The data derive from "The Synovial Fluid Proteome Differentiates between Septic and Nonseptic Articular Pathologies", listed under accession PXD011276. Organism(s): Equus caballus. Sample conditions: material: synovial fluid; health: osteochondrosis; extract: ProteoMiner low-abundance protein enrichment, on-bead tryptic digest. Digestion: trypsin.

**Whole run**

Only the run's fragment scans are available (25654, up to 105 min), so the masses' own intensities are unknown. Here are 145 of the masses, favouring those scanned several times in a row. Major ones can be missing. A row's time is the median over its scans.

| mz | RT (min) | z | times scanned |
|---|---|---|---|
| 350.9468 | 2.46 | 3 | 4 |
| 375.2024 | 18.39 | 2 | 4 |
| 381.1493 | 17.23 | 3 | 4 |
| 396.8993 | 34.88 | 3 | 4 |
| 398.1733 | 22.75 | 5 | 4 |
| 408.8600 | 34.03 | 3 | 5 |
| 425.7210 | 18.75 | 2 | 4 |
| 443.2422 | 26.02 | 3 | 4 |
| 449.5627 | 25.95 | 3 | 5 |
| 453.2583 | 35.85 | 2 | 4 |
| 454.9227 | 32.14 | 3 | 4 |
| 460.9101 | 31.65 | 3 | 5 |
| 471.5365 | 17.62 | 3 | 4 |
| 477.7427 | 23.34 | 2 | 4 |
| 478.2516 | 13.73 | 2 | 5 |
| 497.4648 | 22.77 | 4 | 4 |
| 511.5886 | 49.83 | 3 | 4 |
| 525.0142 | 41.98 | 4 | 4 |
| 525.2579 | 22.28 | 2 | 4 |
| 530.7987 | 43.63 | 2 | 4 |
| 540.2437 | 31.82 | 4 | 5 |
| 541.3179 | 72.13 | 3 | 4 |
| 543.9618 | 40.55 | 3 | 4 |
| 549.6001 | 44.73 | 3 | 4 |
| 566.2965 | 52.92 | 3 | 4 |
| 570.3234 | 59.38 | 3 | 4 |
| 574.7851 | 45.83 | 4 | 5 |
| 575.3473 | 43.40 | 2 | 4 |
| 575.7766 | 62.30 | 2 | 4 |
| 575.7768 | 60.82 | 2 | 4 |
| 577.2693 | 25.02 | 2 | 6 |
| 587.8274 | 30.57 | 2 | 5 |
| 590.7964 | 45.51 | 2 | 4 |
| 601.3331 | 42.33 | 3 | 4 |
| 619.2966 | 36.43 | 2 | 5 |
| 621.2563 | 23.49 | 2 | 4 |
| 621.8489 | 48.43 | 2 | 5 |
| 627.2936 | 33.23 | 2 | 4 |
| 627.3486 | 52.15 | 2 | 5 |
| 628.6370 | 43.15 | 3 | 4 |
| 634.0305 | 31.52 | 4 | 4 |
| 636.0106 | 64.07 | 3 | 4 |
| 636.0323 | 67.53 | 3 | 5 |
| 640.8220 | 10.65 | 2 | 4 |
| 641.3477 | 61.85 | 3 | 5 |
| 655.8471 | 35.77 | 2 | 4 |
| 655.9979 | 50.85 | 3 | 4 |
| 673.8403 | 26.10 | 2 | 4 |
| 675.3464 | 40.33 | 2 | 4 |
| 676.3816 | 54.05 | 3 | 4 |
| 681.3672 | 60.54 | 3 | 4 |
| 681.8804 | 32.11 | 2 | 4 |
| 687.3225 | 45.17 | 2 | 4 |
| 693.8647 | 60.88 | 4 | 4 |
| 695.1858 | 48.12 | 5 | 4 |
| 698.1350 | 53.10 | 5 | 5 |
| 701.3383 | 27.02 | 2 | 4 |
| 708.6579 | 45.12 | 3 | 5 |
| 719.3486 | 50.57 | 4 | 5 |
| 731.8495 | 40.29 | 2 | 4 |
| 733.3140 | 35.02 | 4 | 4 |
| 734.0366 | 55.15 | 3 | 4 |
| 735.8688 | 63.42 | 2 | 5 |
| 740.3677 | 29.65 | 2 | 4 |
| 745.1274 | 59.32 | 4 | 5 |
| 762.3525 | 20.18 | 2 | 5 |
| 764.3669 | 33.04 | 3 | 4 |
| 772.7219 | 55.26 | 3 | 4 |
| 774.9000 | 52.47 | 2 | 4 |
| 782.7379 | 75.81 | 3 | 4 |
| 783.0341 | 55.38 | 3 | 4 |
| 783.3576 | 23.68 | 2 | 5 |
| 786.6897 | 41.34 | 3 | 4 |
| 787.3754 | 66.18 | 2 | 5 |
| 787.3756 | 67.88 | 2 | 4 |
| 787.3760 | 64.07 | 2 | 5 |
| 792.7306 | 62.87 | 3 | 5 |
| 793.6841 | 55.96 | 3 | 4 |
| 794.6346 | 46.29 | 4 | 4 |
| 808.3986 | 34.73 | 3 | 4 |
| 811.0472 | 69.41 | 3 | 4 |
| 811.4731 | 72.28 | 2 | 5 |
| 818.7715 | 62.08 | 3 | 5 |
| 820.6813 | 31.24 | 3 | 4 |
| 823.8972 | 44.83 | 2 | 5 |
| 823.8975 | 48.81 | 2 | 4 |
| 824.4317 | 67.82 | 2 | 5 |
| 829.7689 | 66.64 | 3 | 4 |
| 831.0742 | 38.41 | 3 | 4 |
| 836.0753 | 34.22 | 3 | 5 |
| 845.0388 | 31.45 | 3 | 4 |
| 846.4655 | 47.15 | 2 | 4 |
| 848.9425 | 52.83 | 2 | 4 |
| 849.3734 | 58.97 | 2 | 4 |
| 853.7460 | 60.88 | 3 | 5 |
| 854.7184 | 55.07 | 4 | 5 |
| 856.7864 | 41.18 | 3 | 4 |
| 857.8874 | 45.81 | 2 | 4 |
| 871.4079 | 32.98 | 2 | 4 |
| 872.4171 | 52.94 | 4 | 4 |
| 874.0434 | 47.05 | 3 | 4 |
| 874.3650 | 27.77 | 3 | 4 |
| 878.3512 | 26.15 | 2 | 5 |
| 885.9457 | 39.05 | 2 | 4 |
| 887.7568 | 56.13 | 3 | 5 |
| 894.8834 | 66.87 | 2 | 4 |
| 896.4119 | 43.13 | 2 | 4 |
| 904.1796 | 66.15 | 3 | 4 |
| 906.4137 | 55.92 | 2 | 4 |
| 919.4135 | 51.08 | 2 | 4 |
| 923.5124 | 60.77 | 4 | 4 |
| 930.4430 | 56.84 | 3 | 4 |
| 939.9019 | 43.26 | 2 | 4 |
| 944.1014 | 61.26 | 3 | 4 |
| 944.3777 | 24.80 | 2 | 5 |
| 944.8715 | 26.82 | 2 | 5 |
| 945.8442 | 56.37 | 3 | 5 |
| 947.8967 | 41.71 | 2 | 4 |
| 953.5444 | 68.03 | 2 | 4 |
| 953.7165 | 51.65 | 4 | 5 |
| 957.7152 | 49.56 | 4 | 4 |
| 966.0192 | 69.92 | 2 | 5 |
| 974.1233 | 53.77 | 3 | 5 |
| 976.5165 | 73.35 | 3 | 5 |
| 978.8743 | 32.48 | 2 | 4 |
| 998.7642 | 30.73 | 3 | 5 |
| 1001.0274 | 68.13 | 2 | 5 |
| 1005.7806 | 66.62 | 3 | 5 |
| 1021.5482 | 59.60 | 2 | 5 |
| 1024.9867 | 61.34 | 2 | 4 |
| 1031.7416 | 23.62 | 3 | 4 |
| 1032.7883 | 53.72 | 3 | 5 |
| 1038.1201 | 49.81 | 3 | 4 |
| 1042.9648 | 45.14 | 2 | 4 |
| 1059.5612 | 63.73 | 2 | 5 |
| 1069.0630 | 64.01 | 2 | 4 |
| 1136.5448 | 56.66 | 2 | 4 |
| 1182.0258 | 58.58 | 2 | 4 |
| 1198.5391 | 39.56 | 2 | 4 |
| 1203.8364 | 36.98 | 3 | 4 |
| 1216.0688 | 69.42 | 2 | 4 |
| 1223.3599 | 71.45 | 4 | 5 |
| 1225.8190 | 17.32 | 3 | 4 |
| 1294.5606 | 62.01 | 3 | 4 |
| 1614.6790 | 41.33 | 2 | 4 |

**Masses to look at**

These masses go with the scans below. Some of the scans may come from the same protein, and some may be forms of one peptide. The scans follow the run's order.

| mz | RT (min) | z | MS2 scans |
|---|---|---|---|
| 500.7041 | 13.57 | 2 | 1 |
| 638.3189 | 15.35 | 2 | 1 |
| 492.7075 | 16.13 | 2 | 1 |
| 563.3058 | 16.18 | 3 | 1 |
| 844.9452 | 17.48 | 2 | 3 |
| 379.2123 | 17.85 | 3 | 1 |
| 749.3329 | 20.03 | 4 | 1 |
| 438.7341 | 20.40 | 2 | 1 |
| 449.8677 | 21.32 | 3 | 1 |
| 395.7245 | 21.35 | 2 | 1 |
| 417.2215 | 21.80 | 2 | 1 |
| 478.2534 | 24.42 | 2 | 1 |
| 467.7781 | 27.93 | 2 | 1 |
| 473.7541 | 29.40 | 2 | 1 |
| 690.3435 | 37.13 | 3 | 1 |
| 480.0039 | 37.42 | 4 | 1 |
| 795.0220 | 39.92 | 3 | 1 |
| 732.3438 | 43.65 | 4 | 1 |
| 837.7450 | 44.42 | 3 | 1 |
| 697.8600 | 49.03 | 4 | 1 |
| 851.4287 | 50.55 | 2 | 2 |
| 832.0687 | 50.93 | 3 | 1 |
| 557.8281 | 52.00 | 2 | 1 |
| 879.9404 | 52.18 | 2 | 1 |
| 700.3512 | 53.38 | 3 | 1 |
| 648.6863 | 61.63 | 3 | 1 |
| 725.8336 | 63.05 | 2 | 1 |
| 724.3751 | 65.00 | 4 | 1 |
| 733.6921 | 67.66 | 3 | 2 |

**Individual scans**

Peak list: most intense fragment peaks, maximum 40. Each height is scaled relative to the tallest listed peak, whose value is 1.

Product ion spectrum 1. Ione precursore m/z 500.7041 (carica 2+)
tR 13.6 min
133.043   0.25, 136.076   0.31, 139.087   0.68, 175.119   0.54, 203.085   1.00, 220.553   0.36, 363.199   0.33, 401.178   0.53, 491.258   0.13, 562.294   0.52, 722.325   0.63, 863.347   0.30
Annotated peaks:
ion	m/z
imm C(cam)	133.043
y1	175.119
y3	363.199
y4	491.258
y5	562.294
y6	722.325
Possible peptides:
#1 M[Oxidation]MC[Carbamidomethyl]AQSTR, uncertain
#2 MM[Oxidation]C[Carbamidomethyl]AQSTR, uncertain
The doubt is over which residue is modified.

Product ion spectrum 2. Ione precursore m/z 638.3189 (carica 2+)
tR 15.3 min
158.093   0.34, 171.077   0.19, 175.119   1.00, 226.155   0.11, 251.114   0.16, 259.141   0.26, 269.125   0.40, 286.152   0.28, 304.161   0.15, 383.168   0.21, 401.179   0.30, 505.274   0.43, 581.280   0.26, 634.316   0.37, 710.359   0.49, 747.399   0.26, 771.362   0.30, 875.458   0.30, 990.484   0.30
Annotated peaks:
ion	m/z
y1-NH3	158.093
y1	175.119
y2-NH3	259.141
b2-NH3	269.125
b2	286.152
b3-H2O	383.168
b3	401.179
y4	505.274
y5	634.316
y6	747.399
b6	771.362
y7	875.458
y8	990.484
Possible peptides:
#1 ERDQLETQTR, secure

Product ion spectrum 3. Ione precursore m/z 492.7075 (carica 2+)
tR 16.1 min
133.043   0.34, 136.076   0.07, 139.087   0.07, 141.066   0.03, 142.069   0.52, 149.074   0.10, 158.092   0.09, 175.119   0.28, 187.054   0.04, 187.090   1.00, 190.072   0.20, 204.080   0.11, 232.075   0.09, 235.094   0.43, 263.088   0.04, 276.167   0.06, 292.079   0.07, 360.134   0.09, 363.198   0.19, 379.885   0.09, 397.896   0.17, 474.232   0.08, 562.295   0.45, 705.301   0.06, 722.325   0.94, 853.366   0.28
Annotated peaks:
ion	m/z
imm C(cam)	133.043
y1-NH3	158.092
y1	175.119
C[Carbamidomethyl]A-CO internal	204.080
C[Carbamidomethyl]A internal	232.075
a2	235.094
b2	263.088
y2	276.167
MC[Carbamidomethyl] internal	292.079
C[Carbamidomethyl]AQ internal	360.134
y3	363.198
y4-NH3	474.232
y5	562.295
y6-NH3	705.301
y6	722.325
y7	853.366
Possible peptides:
#1 MMC[Carbamidomethyl]AQSTR, secure

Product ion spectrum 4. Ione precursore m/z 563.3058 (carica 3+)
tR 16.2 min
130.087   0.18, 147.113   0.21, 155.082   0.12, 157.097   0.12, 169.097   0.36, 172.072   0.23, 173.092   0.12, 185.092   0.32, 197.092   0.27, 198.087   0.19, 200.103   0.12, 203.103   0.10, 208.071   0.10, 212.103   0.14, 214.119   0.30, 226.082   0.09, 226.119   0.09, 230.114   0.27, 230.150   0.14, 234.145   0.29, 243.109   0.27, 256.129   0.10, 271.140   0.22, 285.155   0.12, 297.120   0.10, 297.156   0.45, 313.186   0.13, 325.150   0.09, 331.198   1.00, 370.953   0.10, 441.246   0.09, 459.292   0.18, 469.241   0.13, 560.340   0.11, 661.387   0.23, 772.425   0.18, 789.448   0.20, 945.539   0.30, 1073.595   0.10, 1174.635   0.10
Annotated peaks:
ion	m/z
y1-NH3	130.087
y1	147.113
AT-H2O internal	155.082
y3-H2O++	157.097
NG internal	172.072
AT internal	173.092
PS internal	185.092
b2-NH3	197.092
GAA internal	200.103
TT internal	203.103
TQ-H2O internal	212.103
b2	214.119
TQ internal	230.114
y4++	230.150
y2	234.145
NGA internal	243.109
b3	271.140
QGV internal	285.155
y3-H2O	313.186
b4-NH3	325.150
y3	331.198
y4	459.292
y5	560.340
y6	661.387
y7-NH3	772.425
y7	789.448
y9	945.539
y10	1073.595
y11	1174.635
Possible peptides:
#1 VNGAATTQGVQTTKPSK, secure

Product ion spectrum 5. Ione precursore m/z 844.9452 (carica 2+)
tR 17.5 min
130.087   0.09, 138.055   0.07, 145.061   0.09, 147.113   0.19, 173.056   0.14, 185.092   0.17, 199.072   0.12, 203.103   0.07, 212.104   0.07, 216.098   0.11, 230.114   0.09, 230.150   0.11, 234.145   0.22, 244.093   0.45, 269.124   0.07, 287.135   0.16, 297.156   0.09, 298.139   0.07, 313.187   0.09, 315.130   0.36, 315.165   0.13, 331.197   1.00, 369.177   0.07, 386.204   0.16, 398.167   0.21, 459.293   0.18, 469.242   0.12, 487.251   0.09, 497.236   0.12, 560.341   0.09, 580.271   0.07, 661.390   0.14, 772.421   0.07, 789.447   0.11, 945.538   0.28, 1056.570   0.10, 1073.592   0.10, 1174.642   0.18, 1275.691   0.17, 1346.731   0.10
Compared with scan 4, this peptide measures about 0.98 Da heavier. Shared peaks include that scan's y3, y4, y5, y6, y7, y9, y10 and y11.
Annotated peaks:
ion	m/z
y1-NH3	130.087
N[Deamidated]G-CO internal	145.061
y1	147.113
N[Deamidated]G internal	173.056
PS internal	185.092
TT internal	203.103
TQ-H2O internal	212.104
TQ internal	230.114
TK internal	230.150
y2	234.145
N[Deamidated]GA internal	244.093
TQG-H2O internal	269.124
TQG internal	287.135
y3-H2O	313.187
N[Deamidated]GAA internal	315.130
y3	331.197
TQGV internal	386.204
y4	459.293
b6-H2O	497.236
y5	560.341
y6	661.390
y7-NH3	772.421
y7	789.447
y9	945.538
y10-NH3	1056.570
y10	1073.592
y11	1174.642
y12	1275.691
y13	1346.731
Possible peptides:
#1 VN[Deamidated]GAATTQGVQTTKPSK, probable

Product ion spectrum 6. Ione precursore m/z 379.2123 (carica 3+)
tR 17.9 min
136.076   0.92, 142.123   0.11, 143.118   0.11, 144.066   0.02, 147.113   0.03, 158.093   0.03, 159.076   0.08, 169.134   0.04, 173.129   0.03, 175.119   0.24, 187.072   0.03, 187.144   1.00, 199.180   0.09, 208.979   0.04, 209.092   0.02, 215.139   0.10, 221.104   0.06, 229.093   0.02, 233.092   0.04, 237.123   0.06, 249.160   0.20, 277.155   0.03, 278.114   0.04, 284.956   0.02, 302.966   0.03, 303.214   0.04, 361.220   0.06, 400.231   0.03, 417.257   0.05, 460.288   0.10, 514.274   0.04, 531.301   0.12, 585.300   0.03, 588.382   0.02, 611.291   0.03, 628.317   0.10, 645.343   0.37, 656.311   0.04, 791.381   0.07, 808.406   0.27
Annotated peaks:
ion	m/z
imm Y	136.076
y1-NH3	158.093
y1	175.119
a2	187.144
b2	215.139
NN internal	229.093
IY-CO internal	249.160
IY internal	277.155
YN internal	278.114
y2	303.214
y3-NH3	400.231
y3	417.257
y4-NH3	514.274
y4	531.301
y5-NH3	628.317
y5	645.343
y6-NH3	791.381
y6	808.406
Possible peptides:
#1 TLIYNNNKR, secure

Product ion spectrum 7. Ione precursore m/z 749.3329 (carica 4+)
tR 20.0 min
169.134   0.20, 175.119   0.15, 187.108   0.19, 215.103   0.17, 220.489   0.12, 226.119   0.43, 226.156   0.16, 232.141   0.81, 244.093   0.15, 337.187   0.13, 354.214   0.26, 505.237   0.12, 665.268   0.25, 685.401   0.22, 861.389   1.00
Annotated peaks:
ion	m/z
y1	175.119
a2	187.108
b2	215.103
PQ internal	226.119
KP internal	226.156
y2	232.141
DQ internal	244.093
PQK internal	354.214
y5	505.237
y6	665.268
y8	861.389
Possible peptides:
#1 VDQDKDKDC[Carbamidomethyl]SLDC[Carbamidomethyl]GGSPQKPVC[Carbamidomethyl]ASDGR, uncertain

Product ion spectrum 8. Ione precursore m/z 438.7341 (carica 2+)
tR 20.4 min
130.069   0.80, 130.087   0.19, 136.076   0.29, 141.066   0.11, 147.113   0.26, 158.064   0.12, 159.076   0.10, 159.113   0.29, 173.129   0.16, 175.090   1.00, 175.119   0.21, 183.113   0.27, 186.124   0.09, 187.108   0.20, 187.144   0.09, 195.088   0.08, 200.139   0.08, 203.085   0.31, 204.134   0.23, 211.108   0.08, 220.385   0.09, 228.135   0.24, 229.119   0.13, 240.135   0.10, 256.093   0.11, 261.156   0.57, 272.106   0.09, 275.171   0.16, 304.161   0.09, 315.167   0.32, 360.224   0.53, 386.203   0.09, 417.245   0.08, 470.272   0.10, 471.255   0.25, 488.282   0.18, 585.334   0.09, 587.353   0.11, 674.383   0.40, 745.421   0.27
Annotated peaks:
ion	m/z
y1-NH3	130.087
AS-H2O internal	141.066
y1	147.113
AS internal	159.076
a2	175.090
y2-H2O	186.124
y2-NH3	187.108
VQ-CO internal	200.139
b2	203.085
y2	204.134
VQ internal	228.135
y3	261.156
b3-H2O	272.106
SVQ internal	315.167
y4	360.224
ASVQ internal	386.203
y5-NH3	471.255
y5	488.282
y6	587.353
y7	674.383
y8	745.421
Possible peptides:
#1 MASVQVGGK, secure

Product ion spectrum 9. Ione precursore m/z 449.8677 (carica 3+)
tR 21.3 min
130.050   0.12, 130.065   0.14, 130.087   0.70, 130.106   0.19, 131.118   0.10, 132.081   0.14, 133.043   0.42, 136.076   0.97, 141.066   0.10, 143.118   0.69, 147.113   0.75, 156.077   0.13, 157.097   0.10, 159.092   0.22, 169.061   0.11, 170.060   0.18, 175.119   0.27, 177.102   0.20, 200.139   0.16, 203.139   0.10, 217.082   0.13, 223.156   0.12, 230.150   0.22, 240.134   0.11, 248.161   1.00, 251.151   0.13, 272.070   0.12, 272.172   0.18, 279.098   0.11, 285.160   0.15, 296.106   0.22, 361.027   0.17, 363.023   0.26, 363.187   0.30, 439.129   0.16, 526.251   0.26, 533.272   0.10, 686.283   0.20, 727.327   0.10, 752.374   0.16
Annotated peaks:
ion	m/z
y1-NH3	130.087
imm C(cam)	133.043
imm Y	136.076
y1	147.113
b2	200.139
DT internal	217.082
y2-H2O	230.150
y2	248.161
YD internal	279.098
y3	363.187
C[Carbamidomethyl]YD internal	439.129
y4	526.251
b5	533.272
y5	686.283
Possible peptides:
#1 AKEGFEC[Carbamidomethyl]YDTK, secure

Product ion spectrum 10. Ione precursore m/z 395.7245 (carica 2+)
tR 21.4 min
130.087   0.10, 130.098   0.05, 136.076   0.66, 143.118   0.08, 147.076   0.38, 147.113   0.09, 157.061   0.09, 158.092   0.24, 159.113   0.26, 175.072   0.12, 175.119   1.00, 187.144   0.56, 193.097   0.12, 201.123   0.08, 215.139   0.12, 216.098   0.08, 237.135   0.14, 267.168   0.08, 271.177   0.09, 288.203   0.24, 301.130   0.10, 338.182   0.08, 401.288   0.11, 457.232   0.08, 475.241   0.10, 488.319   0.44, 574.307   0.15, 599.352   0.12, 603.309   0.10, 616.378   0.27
Annotated peaks:
ion	m/z
a2	147.076
b2-H2O	157.061
y1-NH3	158.092
b2	175.072
y1	175.119
SL internal	201.123
SQ internal	216.098
y2-NH3	271.177
y2	288.203
y3	401.288
y4	488.319
y5-NH3	599.352
y5	616.378
Possible peptides:
#1 SSQSLLR, secure

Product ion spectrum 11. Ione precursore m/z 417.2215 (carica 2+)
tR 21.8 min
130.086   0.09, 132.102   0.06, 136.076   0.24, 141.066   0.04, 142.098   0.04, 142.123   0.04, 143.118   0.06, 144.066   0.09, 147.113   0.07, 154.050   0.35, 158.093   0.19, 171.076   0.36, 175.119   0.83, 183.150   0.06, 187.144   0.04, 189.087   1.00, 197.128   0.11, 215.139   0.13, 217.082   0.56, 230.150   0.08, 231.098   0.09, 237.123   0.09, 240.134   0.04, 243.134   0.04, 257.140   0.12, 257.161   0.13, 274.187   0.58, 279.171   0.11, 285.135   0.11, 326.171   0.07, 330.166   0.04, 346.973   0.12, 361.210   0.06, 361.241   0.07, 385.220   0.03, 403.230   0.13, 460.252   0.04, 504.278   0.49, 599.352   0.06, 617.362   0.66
Annotated peaks:
ion	m/z
y1-NH3	158.093
y1	175.119
LT-CO internal	187.144
a2	189.087
LT-H2O internal	197.128
LT internal	215.139
b2	217.082
TE internal	231.098
EL internal	243.134
y2-NH3	257.161
y2	274.187
b3	330.166
y3-H2O	385.220
y3	403.230
y4	504.278
y5-H2O	599.352
y5	617.362
Possible peptides:
#1 SELTEVR, secure

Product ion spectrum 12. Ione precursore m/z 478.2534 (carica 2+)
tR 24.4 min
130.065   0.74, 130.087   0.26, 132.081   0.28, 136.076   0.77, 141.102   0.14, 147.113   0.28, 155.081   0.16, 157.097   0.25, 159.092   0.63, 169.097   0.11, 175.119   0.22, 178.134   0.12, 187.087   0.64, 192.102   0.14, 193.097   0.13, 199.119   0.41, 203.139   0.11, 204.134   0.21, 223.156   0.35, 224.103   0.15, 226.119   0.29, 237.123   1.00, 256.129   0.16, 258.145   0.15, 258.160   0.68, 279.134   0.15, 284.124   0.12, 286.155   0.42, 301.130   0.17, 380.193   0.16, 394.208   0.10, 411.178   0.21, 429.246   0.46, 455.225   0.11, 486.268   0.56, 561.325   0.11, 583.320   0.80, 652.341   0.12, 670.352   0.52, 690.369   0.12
Annotated peaks:
ion	m/z
y1-NH3	130.087
y1	147.113
imm W	159.092
y2	204.134
a2	258.160
b2	286.155
PGPQ internal	380.193
y4	429.246
y5	486.268
y6	583.320
y7-H2O	652.341
y7	670.352
Possible peptides:
#1 VWSPGPQGK, secure

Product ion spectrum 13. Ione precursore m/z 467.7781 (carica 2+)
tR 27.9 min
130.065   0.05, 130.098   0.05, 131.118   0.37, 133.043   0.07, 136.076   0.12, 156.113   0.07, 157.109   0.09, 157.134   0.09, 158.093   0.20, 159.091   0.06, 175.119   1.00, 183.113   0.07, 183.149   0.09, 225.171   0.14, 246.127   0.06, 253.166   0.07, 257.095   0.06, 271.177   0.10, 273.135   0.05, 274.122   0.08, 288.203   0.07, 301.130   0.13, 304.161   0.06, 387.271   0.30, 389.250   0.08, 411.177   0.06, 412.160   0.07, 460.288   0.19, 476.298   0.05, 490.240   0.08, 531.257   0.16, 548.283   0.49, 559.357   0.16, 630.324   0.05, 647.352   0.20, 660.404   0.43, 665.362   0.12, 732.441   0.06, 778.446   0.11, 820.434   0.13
Annotated peaks:
ion	m/z
imm Y	136.076
y1-H2O	157.109
y1-NH3	158.093
y1	175.119
b2-NH3	253.166
y2-NH3	271.177
y2	288.203
y3	387.271
b4-NH3	531.257
b4	548.283
b5-NH3	630.324
b5	647.352
y5	665.362
y6	778.446
Possible peptides:
#1 RLYDVIR, secure
Looks chimeric with: LC[Carbamidomethyl]TVATLR [z=2] - b2 274.122, y3 389.250, y4 460.288, y5 559.357, y6 660.404, y7 820.434

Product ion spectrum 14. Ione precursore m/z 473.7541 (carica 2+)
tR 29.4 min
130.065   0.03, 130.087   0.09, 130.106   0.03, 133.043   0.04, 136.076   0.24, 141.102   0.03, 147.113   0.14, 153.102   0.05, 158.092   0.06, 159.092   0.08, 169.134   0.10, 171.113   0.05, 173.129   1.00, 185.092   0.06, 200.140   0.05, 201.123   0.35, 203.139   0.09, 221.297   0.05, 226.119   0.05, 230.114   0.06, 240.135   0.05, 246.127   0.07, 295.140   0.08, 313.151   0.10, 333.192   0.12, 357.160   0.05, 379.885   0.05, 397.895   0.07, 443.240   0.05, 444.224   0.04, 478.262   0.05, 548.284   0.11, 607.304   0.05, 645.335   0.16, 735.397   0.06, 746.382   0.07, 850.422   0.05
Annotated peaks:
ion	m/z
y1-NH3	130.087
y1	147.113
imm W	159.092
a2	173.129
PS internal	185.092
b2	201.123
PSQ-H2O internal	295.140
PSQ internal	313.151
y2	333.192
y3-H2O	443.240
y3-NH3	444.224
y4	548.284
y5	645.335
y6	746.382
Possible peptides:
#1 SLTPSQWK, secure

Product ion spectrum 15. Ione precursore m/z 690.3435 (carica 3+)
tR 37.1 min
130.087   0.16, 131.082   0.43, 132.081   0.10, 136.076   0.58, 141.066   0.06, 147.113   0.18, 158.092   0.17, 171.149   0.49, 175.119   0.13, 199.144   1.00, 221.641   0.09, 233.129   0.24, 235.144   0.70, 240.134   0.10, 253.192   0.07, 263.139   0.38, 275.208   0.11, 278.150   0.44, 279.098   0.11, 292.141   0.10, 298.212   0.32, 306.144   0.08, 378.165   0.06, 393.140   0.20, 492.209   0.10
Annotated peaks: none
Possible peptides: unassigned

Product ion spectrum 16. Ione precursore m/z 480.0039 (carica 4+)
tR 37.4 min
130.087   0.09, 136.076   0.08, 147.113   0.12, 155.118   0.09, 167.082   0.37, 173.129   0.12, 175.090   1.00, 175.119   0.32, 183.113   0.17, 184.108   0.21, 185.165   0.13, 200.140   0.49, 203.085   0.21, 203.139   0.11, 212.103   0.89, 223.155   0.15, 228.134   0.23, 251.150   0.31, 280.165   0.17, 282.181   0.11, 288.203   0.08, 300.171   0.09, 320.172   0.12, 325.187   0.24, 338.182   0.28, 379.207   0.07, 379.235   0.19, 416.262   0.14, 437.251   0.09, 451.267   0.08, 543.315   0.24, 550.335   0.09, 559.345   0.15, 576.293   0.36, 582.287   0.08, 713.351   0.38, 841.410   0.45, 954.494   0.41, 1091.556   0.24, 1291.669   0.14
Annotated peaks:
ion	m/z
a2	175.090
y1	175.119
PN-CO internal	184.108
NL-CO internal	200.140
b2	203.085
PN internal	212.103
LH-CO internal	223.155
NL internal	228.134
LH internal	251.150
y2	288.203
SLH-H2O internal	320.172
PNL internal	325.187
SLH internal	338.182
HLQ internal	379.207
y3	416.262
VSLH internal	437.251
SLHL internal	451.267
y4	576.293
y6	841.410
y7	954.494
y8	1091.556
y10	1291.669
Possible peptides:
#1 AMPNLVSLHLQHC[Carbamidomethyl]QIR, secure

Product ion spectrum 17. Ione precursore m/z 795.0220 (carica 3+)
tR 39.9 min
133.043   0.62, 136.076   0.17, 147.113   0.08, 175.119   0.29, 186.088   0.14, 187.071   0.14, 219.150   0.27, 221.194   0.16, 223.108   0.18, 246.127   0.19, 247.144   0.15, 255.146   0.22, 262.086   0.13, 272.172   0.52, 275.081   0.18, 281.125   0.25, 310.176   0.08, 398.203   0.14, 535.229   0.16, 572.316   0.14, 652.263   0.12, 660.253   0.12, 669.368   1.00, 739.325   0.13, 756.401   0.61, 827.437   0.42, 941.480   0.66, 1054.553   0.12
Annotated peaks:
ion	m/z
imm C(cam)	133.043
y1	175.119
NA internal	186.088
GE internal	187.071
a2	219.150
b2	247.144
y2-NH3	255.146
TC[Carbamidomethyl] internal	262.086
y2	272.172
C[Carbamidomethyl]N internal	275.081
PSNV internal	398.203
y5	572.316
b5	652.263
y6	669.368
y7	756.401
y8	827.437
y9	941.480
Possible peptides:
#1 VFC[Carbamidomethyl]NMETGETC[Carbamidomethyl]INASPSNVPR, secure

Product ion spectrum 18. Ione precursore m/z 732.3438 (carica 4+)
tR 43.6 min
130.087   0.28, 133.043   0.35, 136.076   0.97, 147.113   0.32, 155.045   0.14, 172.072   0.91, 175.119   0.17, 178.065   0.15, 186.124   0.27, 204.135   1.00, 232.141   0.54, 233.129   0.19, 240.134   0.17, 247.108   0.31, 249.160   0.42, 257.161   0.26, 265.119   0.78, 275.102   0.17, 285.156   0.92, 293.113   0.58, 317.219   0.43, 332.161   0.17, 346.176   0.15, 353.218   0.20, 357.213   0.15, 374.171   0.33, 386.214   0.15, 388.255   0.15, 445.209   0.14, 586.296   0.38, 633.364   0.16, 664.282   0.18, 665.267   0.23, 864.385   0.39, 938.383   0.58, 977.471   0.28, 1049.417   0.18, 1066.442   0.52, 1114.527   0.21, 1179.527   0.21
Annotated peaks:
ion	m/z
imm C(cam)	133.043
imm Y	136.076
y1	175.119
a2	249.160
PYA internal	332.161
IKD internal	357.213
y3	386.214
y5	586.296
b5	633.364
y7	864.385
y8	977.471
y9	1114.527
Possible peptides:
#1 YIKDILC[Carbamidomethyl]QEC[Carbamidomethyl]SPYAAHLYDAENPR, probable

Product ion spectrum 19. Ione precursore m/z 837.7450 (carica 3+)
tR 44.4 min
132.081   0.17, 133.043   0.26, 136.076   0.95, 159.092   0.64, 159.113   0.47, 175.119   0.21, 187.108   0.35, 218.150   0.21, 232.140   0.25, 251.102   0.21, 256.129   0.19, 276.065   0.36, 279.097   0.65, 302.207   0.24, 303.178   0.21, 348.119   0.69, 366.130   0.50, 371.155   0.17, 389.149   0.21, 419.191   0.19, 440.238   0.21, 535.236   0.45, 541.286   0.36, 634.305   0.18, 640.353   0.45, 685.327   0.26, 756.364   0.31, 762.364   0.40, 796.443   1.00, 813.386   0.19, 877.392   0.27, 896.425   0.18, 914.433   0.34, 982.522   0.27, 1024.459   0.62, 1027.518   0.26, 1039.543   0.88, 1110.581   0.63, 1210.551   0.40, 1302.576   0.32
Annotated peaks:
ion	m/z
imm C(cam)	133.043
imm W	159.092
y1	175.119
y2	232.140
C[Carbamidomethyl]D internal	276.065
y3	303.178
LC[Carbamidomethyl]D internal	389.149
y4	440.238
y5	541.286
y6	640.353
b6	685.327
b7	756.364
y8	796.443
b8	813.386
b9-H2O	896.425
b9	914.433
y9	982.522
b10	1027.518
y10	1039.543
y11	1110.581
b12	1302.576
Possible peptides:
#1 QDRDVAAGTLC[Carbamidomethyl]DVAGWGVVTHAGR, secure

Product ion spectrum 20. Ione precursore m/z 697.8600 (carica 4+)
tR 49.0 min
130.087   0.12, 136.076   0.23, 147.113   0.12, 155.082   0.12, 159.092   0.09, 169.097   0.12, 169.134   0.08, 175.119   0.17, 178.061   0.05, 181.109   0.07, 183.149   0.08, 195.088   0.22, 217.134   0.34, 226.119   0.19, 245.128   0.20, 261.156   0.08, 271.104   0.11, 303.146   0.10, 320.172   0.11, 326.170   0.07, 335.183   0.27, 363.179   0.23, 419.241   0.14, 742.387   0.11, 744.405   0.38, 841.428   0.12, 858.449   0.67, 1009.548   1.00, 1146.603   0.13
Annotated peaks:
ion	m/z
imm Y	136.076
PG internal	155.082
PA internal	169.097
y1	175.119
PF-CO internal	217.134
PGA internal	226.119
PF internal	245.128
b2-NH3	303.146
b2	320.172
PLD internal	326.170
PGAH internal	363.179
b3	419.241
y6	742.387
b6	744.405
b7-NH3	841.428
b7	858.449
y9	1009.548
y10	1146.603
Possible peptides:
#1 YRVPLDNPFVSEPGAHPAVYAYGIR, probable

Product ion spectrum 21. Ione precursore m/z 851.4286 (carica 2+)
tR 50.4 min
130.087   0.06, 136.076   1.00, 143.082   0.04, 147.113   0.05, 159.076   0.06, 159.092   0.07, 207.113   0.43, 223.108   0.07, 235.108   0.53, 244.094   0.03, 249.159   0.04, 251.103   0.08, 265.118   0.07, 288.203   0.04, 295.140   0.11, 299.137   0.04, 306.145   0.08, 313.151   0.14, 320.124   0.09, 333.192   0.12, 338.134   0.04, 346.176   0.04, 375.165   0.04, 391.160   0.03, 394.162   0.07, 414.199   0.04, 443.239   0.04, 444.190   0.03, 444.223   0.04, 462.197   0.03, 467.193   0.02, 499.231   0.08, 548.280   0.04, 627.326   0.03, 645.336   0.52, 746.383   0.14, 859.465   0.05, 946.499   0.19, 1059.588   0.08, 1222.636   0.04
Compared with scan 14, this peptide measures about 755.35 Da heavier. The peaks in common include that scan's y1, y2, y4, y5 and y6.
Annotated peaks:
ion	m/z
y1-NH3	130.087
imm Y	136.076
AA internal	143.082
y1	147.113
AS internal	159.076
imm W	159.092
a2	207.113
SY-CO internal	223.108
b2	235.108
SY internal	251.103
PSQ-H2O internal	295.140
b3	306.145
PSQ internal	313.151
SSY-H2O internal	320.124
y2	333.192
SSY internal	338.134
b4-H2O	375.165
TPSQ internal	414.199
y3-H2O	443.239
y3-NH3	444.223
b5-H2O	462.197
PSQW internal	499.231
y4	548.280
y5-H2O	627.326
y5	645.336
y6	746.383
y7	859.465
y8	946.499
y9	1059.588
y10	1222.636
Possible peptides:
#1 YAASSYLSLTPSQWK, secure

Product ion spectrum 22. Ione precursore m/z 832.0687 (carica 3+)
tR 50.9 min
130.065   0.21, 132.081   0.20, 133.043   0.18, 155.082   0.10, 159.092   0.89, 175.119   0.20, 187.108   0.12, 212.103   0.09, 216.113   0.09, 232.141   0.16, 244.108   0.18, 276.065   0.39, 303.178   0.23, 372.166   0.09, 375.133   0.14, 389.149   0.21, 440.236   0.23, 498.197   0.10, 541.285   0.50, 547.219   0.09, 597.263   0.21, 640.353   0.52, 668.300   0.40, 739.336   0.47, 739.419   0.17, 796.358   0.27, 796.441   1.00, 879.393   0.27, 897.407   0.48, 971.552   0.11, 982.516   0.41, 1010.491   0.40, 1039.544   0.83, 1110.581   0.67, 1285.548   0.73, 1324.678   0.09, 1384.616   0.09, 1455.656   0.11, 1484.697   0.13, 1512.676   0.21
Relative to scan 19, this peptide measures about 17.03 Da lighter. Recurring here: scan 19's y3, y4, y5, y6, y8, y9, y10 and y11. Moved by the same mass: scan 19's b6 to 668.300, b7 to 739.336, b8 to 796.358, b9 to 897.407, b10 to 1010.491.
Annotated peaks:
ion	m/z
imm C(cam)	133.043
imm W	159.092
y1	175.119
GW-CO internal	216.113
y2	232.141
GW internal	244.108
C[Carbamidomethyl]D internal	276.065
y3	303.178
AGWG internal	372.166
C[Carbamidomethyl]DV internal	375.133
LC[Carbamidomethyl]D internal	389.149
y4	440.236
b4	498.197
y5	541.285
b5	597.263
y6	640.353
b6	668.300
b7	739.336
y7	739.419
b8	796.358
y8	796.441
b9-H2O	879.393
b9	897.407
y9	982.516
b10	1010.491
y10	1039.544
y11	1110.581
b12	1285.548
y13	1324.678
b13	1384.616
b14	1455.656
y14	1484.697
b15	1512.676
Possible peptides:
#1 [Gln->pyro-Glu]-QDRDVAAGTLC[Carbamidomethyl]DVAGWGVVTHAGR, secure

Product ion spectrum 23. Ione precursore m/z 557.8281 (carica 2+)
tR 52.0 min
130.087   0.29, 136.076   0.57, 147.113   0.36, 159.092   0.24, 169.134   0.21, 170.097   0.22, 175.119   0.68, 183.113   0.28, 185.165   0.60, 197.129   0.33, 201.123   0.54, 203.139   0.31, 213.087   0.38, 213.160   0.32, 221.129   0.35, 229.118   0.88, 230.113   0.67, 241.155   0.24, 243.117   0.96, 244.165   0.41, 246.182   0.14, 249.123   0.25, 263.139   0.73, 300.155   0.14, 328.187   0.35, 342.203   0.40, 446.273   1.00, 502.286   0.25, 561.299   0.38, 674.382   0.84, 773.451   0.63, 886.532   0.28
Annotated peaks:
ion	m/z
y1	175.119
a2	201.123
b2	229.118
IDA internal	300.155
DIV internal	328.187
b3	342.203
y4	446.273
y5	561.299
y6	674.382
y7	773.451
y8	886.532
Possible peptides:
#1 IDIVIDALSR, secure

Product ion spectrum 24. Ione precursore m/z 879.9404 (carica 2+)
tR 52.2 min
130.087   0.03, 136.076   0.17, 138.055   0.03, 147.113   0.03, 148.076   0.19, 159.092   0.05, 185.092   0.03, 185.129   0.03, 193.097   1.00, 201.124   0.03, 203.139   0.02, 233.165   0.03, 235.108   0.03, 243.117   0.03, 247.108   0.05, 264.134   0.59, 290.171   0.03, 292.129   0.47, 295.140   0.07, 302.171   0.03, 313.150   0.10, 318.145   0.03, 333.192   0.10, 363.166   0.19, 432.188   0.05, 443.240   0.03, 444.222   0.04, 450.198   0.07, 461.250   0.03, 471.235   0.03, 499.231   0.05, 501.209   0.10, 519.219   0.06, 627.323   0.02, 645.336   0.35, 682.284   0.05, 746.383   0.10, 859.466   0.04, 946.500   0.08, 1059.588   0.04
Relative to scan 21, the neutral mass is about 57.02 Da heavier. The peaks in common include scan 21's y1, y2, y5, y6, y7, y8 and y9. Shifted by that mass: scan 21's b2 to 292.129, b3 to 363.166.
Annotated peaks:
ion	m/z
y1-NH3	130.087
imm Y	136.076
y1	147.113
imm W	159.092
PS internal	185.092
a1	193.097
LS internal	201.124
a2	264.134
b2	292.129
PSQ-H2O internal	295.140
SLT internal	302.171
PSQ internal	313.150
y2	333.192
b3	363.166
b4-H2O	432.188
y3-H2O	443.240
y3-NH3	444.222
b4	450.198
y3	461.250
PSQW internal	499.231
b5-H2O	519.219
y5-H2O	627.323
y5	645.336
b6-H2O	682.284
y6	746.383
y7	859.466
y8	946.500
y9	1059.588
Possible peptides:
#1 [Carbamidomethyl]-YAASSYLSLTPSQWK, favoured

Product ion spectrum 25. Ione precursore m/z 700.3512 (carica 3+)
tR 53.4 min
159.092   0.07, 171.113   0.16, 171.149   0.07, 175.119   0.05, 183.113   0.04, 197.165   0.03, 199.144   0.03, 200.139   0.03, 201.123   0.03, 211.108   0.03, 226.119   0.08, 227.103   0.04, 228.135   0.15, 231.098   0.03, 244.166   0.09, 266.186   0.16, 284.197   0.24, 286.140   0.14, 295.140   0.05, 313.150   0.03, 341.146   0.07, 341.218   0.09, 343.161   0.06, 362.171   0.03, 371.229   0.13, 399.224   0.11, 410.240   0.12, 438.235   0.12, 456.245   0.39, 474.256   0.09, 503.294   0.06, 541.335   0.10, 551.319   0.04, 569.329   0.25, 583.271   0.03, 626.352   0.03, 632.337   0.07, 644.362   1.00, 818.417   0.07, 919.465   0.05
Annotated peaks:
ion	m/z
imm W	159.092
y1	175.119
a2	200.139
b2-NH3	211.108
b2	228.135
y4	503.294
y5	632.337
y6	818.417
y7	919.465
Possible peptides:
#1 LNPENLELEQTWETNIR, probable

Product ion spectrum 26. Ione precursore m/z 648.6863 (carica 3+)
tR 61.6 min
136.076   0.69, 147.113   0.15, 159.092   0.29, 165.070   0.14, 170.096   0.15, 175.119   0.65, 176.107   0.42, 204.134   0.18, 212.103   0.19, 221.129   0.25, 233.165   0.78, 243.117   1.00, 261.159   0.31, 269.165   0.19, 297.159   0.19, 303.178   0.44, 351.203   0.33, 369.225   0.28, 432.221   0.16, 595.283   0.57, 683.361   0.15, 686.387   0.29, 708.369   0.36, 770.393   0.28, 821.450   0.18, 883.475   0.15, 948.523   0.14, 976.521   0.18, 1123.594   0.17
Annotated peaks:
ion	m/z
imm Y	136.076
y1	175.119
a2	221.129
y2	303.178
y3	432.221
y4	595.283
y5	708.369
y6	821.450
b8	976.521
b9	1123.594
Possible peptides:
#1 FTVDRPFLFLIYEQR, secure

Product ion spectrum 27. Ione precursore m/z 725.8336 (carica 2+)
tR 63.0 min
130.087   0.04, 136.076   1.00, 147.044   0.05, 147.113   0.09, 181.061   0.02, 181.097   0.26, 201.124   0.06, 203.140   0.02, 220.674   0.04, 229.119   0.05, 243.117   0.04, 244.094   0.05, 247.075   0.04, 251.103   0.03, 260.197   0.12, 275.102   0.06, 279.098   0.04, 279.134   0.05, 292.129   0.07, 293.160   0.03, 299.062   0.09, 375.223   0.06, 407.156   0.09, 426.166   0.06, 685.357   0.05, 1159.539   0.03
Annotated peaks:
ion	m/z
y1-NH3	130.087
imm Y	136.076
y1	147.113
DI-CO internal	201.124
DI internal	229.119
QD internal	244.094
MD internal	247.075
DY-CO internal	251.103
y2	260.197
b2-NH3	275.102
DY internal	279.098
b2	292.129
y3	375.223
b3	407.156
DYF internal	426.166
y5	685.357
y9	1159.539
Possible peptides:
#1 YQDIMDYFDLK, secure

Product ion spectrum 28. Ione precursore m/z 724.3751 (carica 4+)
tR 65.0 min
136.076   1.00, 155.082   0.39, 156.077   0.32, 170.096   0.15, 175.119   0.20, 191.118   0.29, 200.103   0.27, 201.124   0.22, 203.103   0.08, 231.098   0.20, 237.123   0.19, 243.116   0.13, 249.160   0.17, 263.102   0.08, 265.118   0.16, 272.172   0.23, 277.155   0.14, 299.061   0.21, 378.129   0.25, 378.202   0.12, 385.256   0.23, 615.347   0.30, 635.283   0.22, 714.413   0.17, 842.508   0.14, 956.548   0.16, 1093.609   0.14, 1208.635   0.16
Annotated peaks:
ion	m/z
imm Y	136.076
y1	175.119
b3	200.103
VT internal	201.124
TE-CO internal	203.103
TE internal	231.098
TY-CO internal	237.123
YL-CO internal	249.160
FD internal	263.102
TY internal	265.118
y2	272.172
YL internal	277.155
FDD internal	378.129
LTY internal	378.202
y3	385.256
y5	615.347
y6	714.413
y7	842.508
y8	956.548
y9	1093.609
y10	1208.635
Possible peptides:
#1 AGAFDDLTELTYLYLDHNKVTELPR, probable

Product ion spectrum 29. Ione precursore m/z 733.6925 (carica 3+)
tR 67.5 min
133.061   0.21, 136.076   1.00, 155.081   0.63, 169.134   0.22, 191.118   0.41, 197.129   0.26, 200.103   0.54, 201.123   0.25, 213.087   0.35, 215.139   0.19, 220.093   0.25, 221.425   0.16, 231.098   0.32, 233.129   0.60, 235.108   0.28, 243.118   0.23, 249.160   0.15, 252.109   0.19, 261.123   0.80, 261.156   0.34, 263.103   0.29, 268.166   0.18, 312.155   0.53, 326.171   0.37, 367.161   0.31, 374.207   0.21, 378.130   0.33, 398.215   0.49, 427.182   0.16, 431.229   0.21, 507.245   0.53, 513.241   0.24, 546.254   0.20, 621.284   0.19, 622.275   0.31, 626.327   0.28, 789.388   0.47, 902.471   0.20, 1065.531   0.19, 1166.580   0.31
Annotated peaks:
ion	m/z
imm Y	136.076
b3	200.103
y2	261.156
FDD internal	378.130
y3	398.215
ELTY internal	507.245
y4	513.241
y5	626.327
y6	789.388
y7	902.471
y8	1065.531
y9	1166.580
Possible peptides:
#1 AGAFDDLTELTYLYLDHNK, secure

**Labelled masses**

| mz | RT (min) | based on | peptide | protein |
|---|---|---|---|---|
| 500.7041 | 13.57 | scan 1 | M[Oxidation]MC[Carbamidomethyl]AQSTR (site uncertain) | Complement factor D (A0A3Q2LBP6) |
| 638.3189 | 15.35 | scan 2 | ERDQLETQTR | MYOC |
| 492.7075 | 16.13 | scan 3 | MMC[Carbamidomethyl]AQSTR | Complement factor D (A0A3Q2LBP6) |
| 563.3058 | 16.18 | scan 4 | VNGAATTQGVQTTKPSK | IGL |
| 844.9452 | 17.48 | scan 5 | VN[Deamidated]GAATTQGVQTTKPSK | IGL |
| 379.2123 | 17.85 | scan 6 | TLIYNNNKR | a variant or close relative of IGL |
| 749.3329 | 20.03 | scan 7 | VDQDKDKDC[Carbamidomethyl]SLDC[Carbamidomethyl]GGSPQKPVC[Carbamidomethyl]ASDGR (uncertain) | SMOC2, if the peptide is right |
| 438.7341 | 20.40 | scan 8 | MASVQVGGK | Complement factor D (A0A3Q2LBP6) |
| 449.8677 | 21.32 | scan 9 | AKEGFEC[Carbamidomethyl]YDTK | HHIPL2 |
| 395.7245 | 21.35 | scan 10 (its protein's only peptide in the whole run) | SSQSLLR | Ig-like domain-containing protein (A0A3Q2GTT0) (rests on one peptide) |
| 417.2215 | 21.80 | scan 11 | SELTEVR | MYOC |
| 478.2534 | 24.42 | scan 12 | VWSPGPQGK | HHIPL2 |
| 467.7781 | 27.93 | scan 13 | RLYDVIR | Complement factor D (A0A3Q2LBP6) |
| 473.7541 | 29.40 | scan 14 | SLTPSQWK | IGL |
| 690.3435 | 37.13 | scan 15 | unknown | - |
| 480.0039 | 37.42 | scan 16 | AMPNLVSLHLQHC[Carbamidomethyl]QIR | CHAD |
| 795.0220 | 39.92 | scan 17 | VFC[Carbamidomethyl]NMETGETC[Carbamidomethyl]INASPSNVPR | COL3A1 |
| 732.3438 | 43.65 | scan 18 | YIKDILC[Carbamidomethyl]QEC[Carbamidomethyl]SPYAAHLYDAENPR | HHIPL2 |
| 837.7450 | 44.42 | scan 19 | QDRDVAAGTLC[Carbamidomethyl]DVAGWGVVTHAGR | Complement factor D (A0A3Q2LBP6) |
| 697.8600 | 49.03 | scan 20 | YRVPLDNPFVSEPGAHPAVYAYGIR | HHIPL2 |
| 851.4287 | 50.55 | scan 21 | YAASSYLSLTPSQWK | IGL |
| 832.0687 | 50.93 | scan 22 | [Gln->pyro-Glu]-QDRDVAAGTLC[Carbamidomethyl]DVAGWGVVTHAGR | Complement factor D (A0A3Q2LBP6) |
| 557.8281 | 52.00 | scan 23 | IDIVIDALSR | SERPINA6 |
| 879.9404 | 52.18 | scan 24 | [Carbamidomethyl]-YAASSYLSLTPSQWK (uncertain) | IGL, if the peptide is right |
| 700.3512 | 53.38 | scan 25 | LNPENLELEQTWETNIR | MYOC |
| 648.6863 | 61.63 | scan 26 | FTVDRPFLFLIYEQR | SERPIND1 |
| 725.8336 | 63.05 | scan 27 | YQDIMDYFDLK | HHIPL2 |
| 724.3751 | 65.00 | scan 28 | AGAFDDLTELTYLYLDHNKVTELPR | CHAD |
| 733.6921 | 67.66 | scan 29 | AGAFDDLTELTYLYLDHNK | CHAD |

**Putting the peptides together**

- Scans 1, 3, 8, 13, 19 and 22: 4 peptides of Complement factor D (A0A3Q2LBP6). These scans cover residues 200-208, 253-259, 298-321 and 353-360 of its 419 residues.
- Scans 2, 11 and 25: 3 peptides of Myocilin (MYOC, F6QKR7). These scans cover residues 113-122, 203-209 and 392-408 of its 490 residues.
- Scans 4, 5, 6, 14 and 21: 4 peptides of Immmunoglobulin lambda light chain variable region (IGL, A0A0A1E981) or of its close relatives. Scan 24 may belong here too.
- Scans 9, 12, 18, 20 and 27: 5 peptides of HHIP like 2 (HHIPL2, F6TAH8). These scans cover residues 85-95, 103-126, 398-422, 469-479 and 693-701 of its 757 residues.
- Scans 16, 28 and 29: 3 peptides of Chondroadherin (CHAD, A0A9L0TS53). These scans cover residues 73-88 and 116-140 of its 359 residues.